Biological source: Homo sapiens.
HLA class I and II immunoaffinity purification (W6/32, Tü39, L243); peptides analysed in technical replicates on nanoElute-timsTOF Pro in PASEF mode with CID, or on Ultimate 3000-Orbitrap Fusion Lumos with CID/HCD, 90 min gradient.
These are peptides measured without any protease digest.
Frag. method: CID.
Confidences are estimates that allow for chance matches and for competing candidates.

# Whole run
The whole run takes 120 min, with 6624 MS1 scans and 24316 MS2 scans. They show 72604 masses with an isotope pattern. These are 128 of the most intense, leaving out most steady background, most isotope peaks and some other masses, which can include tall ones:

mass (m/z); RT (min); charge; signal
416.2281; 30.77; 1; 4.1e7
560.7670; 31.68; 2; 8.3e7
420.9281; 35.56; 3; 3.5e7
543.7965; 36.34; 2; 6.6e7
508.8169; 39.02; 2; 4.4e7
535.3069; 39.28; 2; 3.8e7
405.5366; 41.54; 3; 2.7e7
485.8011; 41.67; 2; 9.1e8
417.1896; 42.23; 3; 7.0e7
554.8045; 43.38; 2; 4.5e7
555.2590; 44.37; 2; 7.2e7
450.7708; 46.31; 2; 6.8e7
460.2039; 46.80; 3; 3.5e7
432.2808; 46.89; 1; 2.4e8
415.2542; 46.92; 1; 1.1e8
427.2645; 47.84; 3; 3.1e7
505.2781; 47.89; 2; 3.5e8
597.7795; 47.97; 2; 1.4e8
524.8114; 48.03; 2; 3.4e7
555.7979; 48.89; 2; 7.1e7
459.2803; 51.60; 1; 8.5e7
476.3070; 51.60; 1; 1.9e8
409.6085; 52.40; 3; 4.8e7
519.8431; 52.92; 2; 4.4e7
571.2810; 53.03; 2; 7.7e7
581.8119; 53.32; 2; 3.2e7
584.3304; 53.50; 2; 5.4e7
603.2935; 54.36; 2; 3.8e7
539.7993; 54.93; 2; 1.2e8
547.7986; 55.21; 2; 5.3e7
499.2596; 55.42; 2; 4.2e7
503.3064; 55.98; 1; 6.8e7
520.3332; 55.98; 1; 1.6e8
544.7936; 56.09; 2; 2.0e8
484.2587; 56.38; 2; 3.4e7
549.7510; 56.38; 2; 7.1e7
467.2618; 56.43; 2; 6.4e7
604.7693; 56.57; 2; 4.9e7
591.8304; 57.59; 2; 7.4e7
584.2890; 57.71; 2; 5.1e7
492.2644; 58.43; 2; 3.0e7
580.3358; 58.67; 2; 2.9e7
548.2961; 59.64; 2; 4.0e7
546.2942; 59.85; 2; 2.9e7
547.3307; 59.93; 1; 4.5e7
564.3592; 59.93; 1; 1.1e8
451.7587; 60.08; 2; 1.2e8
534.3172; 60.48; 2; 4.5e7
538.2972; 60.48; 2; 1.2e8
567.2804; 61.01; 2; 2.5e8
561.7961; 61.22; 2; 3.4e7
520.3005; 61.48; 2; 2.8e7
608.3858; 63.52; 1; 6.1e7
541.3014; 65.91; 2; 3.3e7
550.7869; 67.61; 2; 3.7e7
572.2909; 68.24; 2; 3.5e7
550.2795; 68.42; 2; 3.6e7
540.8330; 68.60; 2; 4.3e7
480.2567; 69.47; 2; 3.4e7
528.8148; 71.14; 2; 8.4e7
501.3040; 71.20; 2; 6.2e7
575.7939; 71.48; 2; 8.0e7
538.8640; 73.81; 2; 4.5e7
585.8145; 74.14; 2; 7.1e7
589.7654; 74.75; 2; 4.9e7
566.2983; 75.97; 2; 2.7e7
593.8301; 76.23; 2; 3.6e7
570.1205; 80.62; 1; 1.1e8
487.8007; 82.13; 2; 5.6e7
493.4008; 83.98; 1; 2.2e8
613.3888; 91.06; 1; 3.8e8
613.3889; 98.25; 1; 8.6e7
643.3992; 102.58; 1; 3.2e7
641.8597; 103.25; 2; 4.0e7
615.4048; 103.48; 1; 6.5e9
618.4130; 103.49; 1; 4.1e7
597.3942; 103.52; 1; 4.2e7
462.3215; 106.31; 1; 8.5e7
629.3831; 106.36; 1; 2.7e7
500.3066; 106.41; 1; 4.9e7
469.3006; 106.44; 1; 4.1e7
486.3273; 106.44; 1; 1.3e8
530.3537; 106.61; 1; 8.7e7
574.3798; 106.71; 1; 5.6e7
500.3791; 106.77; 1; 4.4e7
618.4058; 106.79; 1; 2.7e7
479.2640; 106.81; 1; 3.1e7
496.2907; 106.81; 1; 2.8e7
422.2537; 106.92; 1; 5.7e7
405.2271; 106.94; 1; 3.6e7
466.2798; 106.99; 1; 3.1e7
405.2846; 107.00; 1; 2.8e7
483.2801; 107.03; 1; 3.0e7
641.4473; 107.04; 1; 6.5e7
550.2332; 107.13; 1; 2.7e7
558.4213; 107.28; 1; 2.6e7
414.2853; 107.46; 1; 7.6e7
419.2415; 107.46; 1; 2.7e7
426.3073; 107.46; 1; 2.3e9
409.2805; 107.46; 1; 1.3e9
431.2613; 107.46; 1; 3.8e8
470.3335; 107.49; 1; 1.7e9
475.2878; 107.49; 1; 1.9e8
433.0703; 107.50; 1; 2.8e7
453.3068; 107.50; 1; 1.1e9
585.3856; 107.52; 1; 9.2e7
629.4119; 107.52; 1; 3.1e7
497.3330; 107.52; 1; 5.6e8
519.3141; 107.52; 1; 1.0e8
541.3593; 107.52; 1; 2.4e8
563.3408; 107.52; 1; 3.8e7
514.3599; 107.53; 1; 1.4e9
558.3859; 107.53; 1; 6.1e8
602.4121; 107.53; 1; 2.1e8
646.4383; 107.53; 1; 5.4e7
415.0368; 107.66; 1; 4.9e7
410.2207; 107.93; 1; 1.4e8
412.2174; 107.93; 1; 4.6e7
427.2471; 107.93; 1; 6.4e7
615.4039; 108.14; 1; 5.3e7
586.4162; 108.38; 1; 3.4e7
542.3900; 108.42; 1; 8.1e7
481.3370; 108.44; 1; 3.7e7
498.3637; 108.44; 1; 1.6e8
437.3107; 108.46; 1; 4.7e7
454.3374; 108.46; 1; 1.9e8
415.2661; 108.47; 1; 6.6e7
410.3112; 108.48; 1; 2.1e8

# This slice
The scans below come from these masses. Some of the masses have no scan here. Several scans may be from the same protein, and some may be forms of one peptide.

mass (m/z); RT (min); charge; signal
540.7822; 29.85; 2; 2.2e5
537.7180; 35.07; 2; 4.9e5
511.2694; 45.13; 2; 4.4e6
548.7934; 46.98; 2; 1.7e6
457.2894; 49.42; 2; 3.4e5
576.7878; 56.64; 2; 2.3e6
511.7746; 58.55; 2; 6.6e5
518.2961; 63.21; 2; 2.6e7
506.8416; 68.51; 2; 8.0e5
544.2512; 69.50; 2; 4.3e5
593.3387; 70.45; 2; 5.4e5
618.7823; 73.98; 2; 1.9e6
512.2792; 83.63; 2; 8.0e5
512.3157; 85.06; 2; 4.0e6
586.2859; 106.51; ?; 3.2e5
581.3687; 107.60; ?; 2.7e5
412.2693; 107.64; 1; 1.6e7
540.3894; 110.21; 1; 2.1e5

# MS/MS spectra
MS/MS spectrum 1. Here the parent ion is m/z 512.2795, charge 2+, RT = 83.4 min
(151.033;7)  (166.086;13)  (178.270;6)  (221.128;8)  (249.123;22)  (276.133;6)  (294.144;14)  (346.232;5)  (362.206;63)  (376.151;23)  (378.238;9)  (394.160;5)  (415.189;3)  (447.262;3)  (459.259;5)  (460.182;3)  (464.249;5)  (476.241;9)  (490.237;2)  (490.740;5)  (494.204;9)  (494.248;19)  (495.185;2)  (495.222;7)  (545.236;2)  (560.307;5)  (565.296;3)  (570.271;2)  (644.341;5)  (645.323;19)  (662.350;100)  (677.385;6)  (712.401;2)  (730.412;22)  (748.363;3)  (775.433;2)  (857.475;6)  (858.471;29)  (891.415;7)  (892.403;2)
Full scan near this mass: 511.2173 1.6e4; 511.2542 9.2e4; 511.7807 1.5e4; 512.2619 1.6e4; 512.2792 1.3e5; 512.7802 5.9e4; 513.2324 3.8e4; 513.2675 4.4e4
Fragment annotation:
  166.086 y1
  294.144 y2
  464.249 y4
  565.296 y5
  662.350 y6
  775.433 y7
  249.123 b2
  362.206 b3
  459.259 b4
  560.307 b5
  730.412 b7
  858.471 b8
  276.133 y2-H2O
  644.341 y6-H2O
  645.323 y6-NH3
  712.401 b7-H2O
  221.128 a2
Top candidate: TFLPTGLQF
Estimated confidence: high
From: Carboxypeptidase Q (CPQ, Q9Y646)

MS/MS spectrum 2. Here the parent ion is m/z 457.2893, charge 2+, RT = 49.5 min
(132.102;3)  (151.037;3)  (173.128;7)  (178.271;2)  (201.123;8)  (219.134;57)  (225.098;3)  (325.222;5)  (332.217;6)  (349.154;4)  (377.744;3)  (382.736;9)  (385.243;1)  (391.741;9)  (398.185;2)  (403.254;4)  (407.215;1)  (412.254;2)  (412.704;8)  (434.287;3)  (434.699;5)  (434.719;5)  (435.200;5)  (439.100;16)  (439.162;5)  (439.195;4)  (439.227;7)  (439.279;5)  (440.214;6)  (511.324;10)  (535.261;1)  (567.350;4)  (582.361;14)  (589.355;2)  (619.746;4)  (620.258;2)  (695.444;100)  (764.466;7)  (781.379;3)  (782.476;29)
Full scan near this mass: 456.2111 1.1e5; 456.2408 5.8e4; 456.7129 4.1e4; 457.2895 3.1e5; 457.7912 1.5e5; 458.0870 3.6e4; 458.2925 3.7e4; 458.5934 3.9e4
Fragment annotation:
  132.102 y1
  219.134 y2
  332.217 y3
  403.254 y4
  589.355 y6
  325.222 b3
  412.254 b4
  511.324 b5
  582.361 b6
  695.444 b7
  782.476 b8
  391.741 b8++
  201.123 y2-H2O
  385.243 y4-H2O
  764.466 b8-H2O
  382.736 b8-H2O++
  567.350 int PVSVAI
Top candidate: KPVSVAISL
Estimated confidence: high
From: FERM domain-containing protein 8 (FRMD8, Q9BZ67)

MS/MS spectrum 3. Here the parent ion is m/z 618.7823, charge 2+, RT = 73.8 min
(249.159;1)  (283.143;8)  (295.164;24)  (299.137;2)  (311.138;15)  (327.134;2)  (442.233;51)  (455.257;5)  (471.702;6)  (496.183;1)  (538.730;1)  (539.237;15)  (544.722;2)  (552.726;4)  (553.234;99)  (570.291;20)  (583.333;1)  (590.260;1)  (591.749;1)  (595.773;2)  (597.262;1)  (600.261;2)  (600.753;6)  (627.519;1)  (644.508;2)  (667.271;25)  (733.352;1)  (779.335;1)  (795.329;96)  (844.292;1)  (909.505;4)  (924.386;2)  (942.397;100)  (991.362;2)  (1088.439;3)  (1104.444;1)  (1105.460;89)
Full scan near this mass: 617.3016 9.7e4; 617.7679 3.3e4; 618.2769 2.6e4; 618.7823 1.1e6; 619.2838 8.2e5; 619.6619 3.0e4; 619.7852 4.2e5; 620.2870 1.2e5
Fragment annotation:
  295.164 y2
  442.233 y3
  570.291 y4
  733.352 y5
  667.271 b5
  795.329 b6
  942.397 b7
  1105.460 b8
  924.386 b7-H2O
  1088.439 b8-NH3
  283.143 int FY-CO
  311.138 int FY
  779.335 int PQDYQF
Top candidate: YPQDYQFYI
Estimated confidence: high
From: Translocon-associated protein subunit alpha (SSR1, P43307)

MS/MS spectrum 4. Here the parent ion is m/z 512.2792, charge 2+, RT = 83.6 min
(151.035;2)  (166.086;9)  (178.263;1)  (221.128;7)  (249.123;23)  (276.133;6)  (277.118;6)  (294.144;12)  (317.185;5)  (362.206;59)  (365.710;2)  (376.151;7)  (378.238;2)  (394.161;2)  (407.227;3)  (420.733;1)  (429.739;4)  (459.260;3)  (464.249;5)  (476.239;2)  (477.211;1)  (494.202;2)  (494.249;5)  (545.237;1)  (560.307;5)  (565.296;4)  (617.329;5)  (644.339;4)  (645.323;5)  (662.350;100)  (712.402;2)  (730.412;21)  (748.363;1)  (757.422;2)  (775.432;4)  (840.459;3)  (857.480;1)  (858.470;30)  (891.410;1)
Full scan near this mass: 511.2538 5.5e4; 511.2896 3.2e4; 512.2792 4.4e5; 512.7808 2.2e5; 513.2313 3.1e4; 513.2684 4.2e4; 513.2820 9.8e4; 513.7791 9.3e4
Same precursor as scan 1 and at about the same time. The peaks in common include scan 1's b7, b8, y1, y2, y4, y5, y6 and y7.
Fragment annotation:
  166.086 y1
  294.144 y2
  407.227 y3
  464.249 y4
  565.296 y5
  662.350 y6
  775.432 y7
  249.123 b2
  362.206 b3
  459.260 b4
  560.307 b5
  617.329 b6
  730.412 b7
  858.470 b8
  276.133 y2-H2O
  277.118 y2-NH3
  644.339 y6-H2O
  645.323 y6-NH3
  757.422 y7-H2O
  712.402 b7-H2O
  840.459 b8-H2O
  221.128 a2
Top candidate: TFLPTGLQF
Estimated confidence: high
From: Carboxypeptidase Q (CPQ, Q9Y646)

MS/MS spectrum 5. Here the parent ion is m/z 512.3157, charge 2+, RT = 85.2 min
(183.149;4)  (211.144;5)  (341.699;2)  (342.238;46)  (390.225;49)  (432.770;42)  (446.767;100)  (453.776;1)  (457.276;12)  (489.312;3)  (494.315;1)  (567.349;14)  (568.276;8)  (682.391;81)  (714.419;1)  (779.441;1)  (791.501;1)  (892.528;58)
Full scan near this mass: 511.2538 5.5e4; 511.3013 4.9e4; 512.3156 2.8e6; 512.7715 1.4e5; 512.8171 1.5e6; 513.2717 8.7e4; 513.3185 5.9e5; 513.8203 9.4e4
Fragment annotation:
  342.238 y3
  567.349 y5
  714.419 y6
  457.276 b4
  682.391 b6
  779.441 b7
  892.528 b8
  183.149 int PI-CO
  211.144 int PI
Top candidate: VPIFPQPLI
Estimated confidence: high
From: Fas-activated serine/threonine kinase (FASTK, Q14296)

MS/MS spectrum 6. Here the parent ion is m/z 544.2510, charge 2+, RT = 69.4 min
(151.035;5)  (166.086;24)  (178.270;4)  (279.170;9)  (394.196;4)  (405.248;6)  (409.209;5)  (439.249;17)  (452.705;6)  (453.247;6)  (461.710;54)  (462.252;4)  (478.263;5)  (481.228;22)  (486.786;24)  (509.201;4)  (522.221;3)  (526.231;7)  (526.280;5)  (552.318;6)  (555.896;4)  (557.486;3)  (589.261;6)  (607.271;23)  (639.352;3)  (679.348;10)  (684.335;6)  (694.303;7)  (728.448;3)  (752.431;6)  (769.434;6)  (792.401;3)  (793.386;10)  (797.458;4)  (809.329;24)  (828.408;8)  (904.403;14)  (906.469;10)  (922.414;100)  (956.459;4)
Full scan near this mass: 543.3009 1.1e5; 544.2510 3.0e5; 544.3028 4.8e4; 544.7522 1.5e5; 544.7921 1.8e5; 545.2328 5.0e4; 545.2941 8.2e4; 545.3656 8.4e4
Fragment annotation:
  166.086 y1
  279.170 y2
  394.196 y3
  481.228 y4
  607.271 b5
  694.303 b6
  809.329 b7
  922.414 b8
  589.261 b5-H2O
  904.403 b8-H2O
Top candidate: QYESVSDLF
Estimated confidence: high
From: Nesprin-2 (SYNE2, Q8WXH0)

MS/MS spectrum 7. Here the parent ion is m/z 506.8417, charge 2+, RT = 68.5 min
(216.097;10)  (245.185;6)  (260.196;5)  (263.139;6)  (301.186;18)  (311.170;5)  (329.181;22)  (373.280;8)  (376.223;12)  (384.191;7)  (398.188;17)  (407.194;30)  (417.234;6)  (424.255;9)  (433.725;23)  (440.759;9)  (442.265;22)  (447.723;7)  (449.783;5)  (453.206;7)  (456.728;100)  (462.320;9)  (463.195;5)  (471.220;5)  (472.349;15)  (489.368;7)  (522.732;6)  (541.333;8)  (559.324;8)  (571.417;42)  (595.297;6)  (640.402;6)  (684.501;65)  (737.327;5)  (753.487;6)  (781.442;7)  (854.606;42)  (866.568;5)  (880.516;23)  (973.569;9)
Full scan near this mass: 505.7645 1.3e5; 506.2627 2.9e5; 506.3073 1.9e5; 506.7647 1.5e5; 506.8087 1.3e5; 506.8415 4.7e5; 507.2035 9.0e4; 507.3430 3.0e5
Fragment annotation:
  260.196 y2
  373.280 y3
  472.349 y4
  571.417 y5
  684.501 y6
  854.606 y8
  216.097 b3
  329.181 b4
  442.265 b5
  541.333 b6
  640.402 b7
  753.487 b8
  866.568 b9
  311.170 b4-H2O
  424.255 b5-H2O
  301.186 a4
Top candidate: SAGLLVVILK
Estimated confidence: high
From: Phospholipid-transporting ATPase ABCA1 (ABCA1, O95477)

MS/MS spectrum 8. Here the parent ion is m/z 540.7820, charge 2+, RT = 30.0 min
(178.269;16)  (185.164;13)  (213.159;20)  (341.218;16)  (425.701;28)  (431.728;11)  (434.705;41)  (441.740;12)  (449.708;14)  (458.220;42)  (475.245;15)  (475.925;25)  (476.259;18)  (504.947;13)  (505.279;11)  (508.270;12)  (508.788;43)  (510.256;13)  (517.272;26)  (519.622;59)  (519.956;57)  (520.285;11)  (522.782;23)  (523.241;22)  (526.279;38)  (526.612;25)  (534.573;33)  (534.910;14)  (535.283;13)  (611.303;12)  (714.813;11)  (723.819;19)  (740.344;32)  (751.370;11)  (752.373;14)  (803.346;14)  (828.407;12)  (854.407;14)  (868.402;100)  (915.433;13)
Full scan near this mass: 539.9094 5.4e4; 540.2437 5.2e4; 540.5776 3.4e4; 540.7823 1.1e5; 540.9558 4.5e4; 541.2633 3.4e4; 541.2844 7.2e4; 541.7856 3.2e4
Fragment annotation:
  510.256 y4
  611.303 y5
  740.344 y6
  868.402 y7
  434.705 y7++
  213.159 b2
  341.218 b3
  425.701 y7-H2O++
  185.164 a2
Top candidate: IVQETSFEK
Estimated confidence: high
From: Sulfotransferase 1C2 (SULT1C2, O00338)

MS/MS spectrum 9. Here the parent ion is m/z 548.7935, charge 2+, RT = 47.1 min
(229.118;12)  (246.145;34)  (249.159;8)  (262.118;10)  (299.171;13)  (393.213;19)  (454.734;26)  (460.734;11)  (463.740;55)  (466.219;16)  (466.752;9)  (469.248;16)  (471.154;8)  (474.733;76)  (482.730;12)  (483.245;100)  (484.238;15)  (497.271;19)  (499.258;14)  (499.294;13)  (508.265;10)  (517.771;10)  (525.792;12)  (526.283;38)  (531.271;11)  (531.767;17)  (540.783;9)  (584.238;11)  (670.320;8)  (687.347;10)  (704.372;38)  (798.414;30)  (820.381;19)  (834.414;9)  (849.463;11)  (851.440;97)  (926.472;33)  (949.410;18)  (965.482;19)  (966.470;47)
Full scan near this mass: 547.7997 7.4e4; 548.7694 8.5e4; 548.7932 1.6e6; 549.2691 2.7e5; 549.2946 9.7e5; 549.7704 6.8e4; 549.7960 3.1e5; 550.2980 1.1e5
Fragment annotation:
  246.145 y2
  393.213 y3
  670.320 y5
  798.414 y6
  926.472 y7
  463.740 y7++
  499.258 y8++
  299.171 b3
  704.372 b6
  851.440 b7
  965.482 b8
  483.245 b8++
  229.118 y2-NH3
  687.347 b6-NH3
  834.414 b7-NH3
  474.733 b8-NH3++
  262.118 int FN
Top candidate: VAQKNYFNI
Estimated confidence: high
From: F-box only protein 25 (FBXO25, Q8TCJ0)

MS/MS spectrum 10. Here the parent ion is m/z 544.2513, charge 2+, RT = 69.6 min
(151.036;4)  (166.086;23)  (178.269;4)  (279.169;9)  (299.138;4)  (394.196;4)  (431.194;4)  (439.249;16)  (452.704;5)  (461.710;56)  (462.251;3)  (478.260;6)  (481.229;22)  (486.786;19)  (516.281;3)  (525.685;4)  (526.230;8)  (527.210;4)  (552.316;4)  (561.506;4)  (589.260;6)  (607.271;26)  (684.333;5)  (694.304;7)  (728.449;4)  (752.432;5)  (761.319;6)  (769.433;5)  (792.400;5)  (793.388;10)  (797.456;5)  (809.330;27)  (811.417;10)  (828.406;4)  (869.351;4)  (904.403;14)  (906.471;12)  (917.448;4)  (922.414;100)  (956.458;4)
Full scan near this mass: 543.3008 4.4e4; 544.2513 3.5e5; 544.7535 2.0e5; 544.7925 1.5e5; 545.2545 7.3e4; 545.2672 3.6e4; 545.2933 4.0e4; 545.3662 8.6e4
The same precursor as scan 6 and at about the same time. Recurring here: that scan's b5, b6, b7, b8, y1, y2, y3 and y4.
Fragment annotation:
  166.086 y1
  279.169 y2
  394.196 y3
  481.229 y4
  607.271 b5
  694.304 b6
  809.330 b7
  922.414 b8
  589.260 b5-H2O
  904.403 b8-H2O
Top candidate: QYESVSDLF
Estimated confidence: high
From: Nesprin-2 (SYNE2, Q8WXH0)

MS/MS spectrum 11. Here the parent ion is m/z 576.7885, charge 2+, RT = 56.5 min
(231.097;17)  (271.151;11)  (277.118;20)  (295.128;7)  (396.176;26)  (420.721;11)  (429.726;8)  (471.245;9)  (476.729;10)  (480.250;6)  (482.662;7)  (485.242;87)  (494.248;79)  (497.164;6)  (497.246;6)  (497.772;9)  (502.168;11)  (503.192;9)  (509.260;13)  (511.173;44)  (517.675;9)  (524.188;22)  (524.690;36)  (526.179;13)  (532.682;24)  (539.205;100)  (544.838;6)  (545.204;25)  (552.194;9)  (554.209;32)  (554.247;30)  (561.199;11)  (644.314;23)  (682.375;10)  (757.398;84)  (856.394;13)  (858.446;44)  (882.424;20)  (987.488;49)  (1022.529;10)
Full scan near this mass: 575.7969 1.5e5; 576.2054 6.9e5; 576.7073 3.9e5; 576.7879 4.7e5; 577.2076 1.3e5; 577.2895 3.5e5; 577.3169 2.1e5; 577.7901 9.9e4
Fragment annotation:
  295.128 y2
  396.176 y3
  509.260 y4
  882.424 y7
  271.151 b2
  497.246 b4
  644.314 b5
  757.398 b6
  858.446 b7
  429.726 b7++
  987.488 b8
  494.248 b8++
  277.118 y2-H2O
  420.721 b7-H2O++
  485.242 b8-H2O++
  231.097 int TE
Top candidate: NRPEFITEF
Estimated confidence: high
From: Nesprin-2 (SYNE2, Q8WXH0)

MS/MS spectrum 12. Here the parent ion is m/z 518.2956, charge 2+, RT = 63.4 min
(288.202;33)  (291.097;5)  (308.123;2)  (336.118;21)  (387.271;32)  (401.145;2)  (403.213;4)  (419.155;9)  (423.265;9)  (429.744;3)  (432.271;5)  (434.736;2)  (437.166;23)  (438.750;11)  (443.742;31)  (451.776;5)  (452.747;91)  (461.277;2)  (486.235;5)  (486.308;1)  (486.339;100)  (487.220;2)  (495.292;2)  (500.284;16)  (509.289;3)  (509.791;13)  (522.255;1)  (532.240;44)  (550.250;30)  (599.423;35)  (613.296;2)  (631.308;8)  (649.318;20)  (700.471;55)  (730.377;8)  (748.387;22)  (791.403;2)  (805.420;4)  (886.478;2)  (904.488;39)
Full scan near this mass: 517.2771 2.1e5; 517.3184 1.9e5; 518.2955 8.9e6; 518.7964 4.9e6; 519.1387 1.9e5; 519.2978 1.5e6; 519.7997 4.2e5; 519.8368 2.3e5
Fragment annotation:
  288.202 y2
  387.271 y3
  486.339 y4
  599.423 y5
  700.471 y6
  432.271 y7++
  336.118 b3
  437.166 b4
  550.250 b5
  649.318 b6
  748.387 b7
  904.488 b8
  452.747 b8++
  423.265 y7-H2O++
  451.776 y8-H2O++
  419.155 b4-H2O
  532.240 b5-H2O
  631.308 b6-H2O
  730.377 b7-H2O
  886.478 b8-H2O
  443.742 b8-H2O++
  308.123 a3
  522.255 a5
  509.289 precursor-H2O++
Top candidate: DGYTIVVRI
Estimated confidence: high
From: Phospholipid-transporting ATPase ABCA1 (ABCA1, O95477)

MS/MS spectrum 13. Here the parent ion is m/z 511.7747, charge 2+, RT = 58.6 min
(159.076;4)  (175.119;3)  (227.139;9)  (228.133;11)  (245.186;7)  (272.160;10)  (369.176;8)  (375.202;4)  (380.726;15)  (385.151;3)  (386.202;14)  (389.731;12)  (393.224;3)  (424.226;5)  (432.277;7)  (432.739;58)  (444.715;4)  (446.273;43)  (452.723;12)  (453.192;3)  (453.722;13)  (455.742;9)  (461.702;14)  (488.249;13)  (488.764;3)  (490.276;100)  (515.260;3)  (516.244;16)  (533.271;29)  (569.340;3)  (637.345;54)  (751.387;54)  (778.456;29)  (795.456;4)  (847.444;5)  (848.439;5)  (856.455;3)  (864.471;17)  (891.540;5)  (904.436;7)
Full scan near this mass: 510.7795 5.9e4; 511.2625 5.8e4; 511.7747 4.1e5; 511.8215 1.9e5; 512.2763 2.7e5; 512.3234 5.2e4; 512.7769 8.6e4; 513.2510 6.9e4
Fragment annotation:
  175.119 y1
  393.224 y3
  490.276 y4
  637.345 y5
  751.387 y6
  864.471 y7
  432.739 y7++
  159.076 b2
  272.160 b3
  386.202 b4
  533.271 b5
  847.444 y7-NH3
  424.226 y7-NH3++
  369.176 b4-NH3
  515.260 b5-H2O
  516.244 b5-NH3
  228.133 int LN
  375.202 int LNF
Top candidate: SALNFPFAR
Estimated confidence: high
From: Microtubule-associated serine/threonine-protein kinase 3 (MAST3, O60307)

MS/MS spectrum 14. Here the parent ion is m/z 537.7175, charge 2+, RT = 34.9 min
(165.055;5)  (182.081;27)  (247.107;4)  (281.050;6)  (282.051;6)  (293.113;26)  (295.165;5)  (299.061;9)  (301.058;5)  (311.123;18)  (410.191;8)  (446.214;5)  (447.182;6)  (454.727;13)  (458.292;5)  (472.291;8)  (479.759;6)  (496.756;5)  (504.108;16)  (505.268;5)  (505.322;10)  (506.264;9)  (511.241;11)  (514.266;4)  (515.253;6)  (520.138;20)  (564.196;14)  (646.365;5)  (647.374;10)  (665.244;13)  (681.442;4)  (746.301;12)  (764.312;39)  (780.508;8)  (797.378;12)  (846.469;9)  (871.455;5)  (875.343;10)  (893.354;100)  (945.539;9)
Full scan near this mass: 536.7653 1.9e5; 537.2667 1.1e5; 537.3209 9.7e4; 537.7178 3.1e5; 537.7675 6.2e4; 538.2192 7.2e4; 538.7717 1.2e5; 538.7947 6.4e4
Fragment annotation:
  182.081 y1
  311.123 y2
  410.191 y3
  511.241 y4
  564.196 b5
  665.244 b6
  764.312 b7
  893.354 b8
  293.113 y2-H2O
  746.301 b7-H2O
  875.343 b8-H2O
Top candidate: ATM(ox)EDTVEY
Estimated confidence: high
From: Protein ecdysoneless homolog (ECD, O95905)

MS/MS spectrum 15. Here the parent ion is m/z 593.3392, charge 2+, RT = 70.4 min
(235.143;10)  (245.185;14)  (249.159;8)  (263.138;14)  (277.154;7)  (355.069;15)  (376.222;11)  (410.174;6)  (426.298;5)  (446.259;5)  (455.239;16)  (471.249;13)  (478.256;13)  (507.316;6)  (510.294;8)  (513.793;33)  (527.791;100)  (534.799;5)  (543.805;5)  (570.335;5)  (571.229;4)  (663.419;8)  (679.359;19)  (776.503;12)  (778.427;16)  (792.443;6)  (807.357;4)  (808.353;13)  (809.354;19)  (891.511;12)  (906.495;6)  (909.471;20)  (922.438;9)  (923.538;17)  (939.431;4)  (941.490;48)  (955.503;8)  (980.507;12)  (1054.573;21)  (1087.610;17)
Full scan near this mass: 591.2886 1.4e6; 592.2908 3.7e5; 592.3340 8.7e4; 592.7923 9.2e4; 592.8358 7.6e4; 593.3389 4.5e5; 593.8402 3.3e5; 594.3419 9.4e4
Fragment annotation:
  245.185 y2
  507.316 y4
  663.419 y5
  776.503 y6
  923.538 y7
  543.805 y8++
  263.138 b2
  410.174 b3
  679.359 b5
  778.427 b6
  941.490 b7
  471.249 b7++
  1054.573 b8
  527.791 b8++
  235.143 a2
  249.159 int YL-CO
  277.154 int YL
  376.222 int VYL
Top candidate: VYM(ox)IRVYLL
Estimated confidence: high
From: Protein RER1 (RER1, O15258)

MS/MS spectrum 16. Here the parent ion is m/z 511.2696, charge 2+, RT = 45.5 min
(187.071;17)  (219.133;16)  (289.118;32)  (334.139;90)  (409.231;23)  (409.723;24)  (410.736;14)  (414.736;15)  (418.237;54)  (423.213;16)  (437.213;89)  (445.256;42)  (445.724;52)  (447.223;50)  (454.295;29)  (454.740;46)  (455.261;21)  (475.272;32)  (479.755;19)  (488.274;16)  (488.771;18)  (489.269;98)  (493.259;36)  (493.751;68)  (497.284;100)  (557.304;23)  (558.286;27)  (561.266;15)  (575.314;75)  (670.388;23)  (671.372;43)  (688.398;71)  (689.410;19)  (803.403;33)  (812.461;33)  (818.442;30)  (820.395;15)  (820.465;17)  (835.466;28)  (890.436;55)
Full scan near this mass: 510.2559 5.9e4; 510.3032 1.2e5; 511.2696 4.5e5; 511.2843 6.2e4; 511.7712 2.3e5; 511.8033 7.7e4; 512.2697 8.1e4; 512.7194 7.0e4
Fragment annotation:
  219.133 y2
  575.314 y5
  688.398 y6
  835.466 y7
  418.237 y7++
  187.071 b2
  334.139 b3
  447.223 b4
  561.266 b5
  803.403 b7
  890.436 b8
  445.724 b8++
  557.304 y5-H2O
  558.286 y5-NH3
  670.388 y6-H2O
  671.372 y6-NH3
  818.442 y7-NH3
  409.231 y7-H2O++
  409.723 y7-NH3++
  437.213 b8-NH3++
Top candidate: DAFLNKNSI
Estimated confidence: high
From: Phospholipid-transporting ATPase ABCA1 (ABCA1, O95477)

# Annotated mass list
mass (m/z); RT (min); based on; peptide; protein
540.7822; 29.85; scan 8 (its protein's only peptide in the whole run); IVQETSFEK; SULT1C2 (rests on one peptide)
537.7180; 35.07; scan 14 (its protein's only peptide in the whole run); ATM(ox)EDTVEY; ECD (rests on one peptide)
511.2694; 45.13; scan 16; DAFLNKNSI; ABCA1
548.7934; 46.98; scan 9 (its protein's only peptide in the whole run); VAQKNYFNI; FBXO25 (rests on one peptide)
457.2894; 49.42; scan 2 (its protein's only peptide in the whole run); KPVSVAISL; FRMD8 (rests on one peptide)
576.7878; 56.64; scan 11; NRPEFITEF; SYNE2
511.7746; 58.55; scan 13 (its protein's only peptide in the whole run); SALNFPFAR; MAST3 (rests on one peptide)
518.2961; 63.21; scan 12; DGYTIVVRI; ABCA1
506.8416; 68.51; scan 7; SAGLLVVILK; ABCA1
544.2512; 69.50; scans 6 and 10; QYESVSDLF; SYNE2
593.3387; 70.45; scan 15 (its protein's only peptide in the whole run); VYM(ox)IRVYLL; RER1 (rests on one peptide)
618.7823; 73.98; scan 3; YPQDYQFYI; SSR1
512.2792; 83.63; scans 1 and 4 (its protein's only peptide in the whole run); TFLPTGLQF; CPQ (rests on one peptide)
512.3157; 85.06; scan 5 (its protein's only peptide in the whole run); VPIFPQPLI; FASTK (rests on one peptide)
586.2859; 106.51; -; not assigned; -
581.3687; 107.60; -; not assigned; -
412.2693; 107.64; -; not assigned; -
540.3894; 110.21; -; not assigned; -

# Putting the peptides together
- Scans 6, 10 and 11: 2 peptides of Nesprin-2 (SYNE2, Q8WXH0). These scans cover residues 1817-1825 and 5666-5674 of its 6885 residues.
- Scans 7, 12 and 16: 3 peptides of Phospholipid-transporting ATPase ABCA1 (ABCA1, O95477). These scans cover residues 696-705, 1969-1977 and 2137-2145 of its 2261 residues.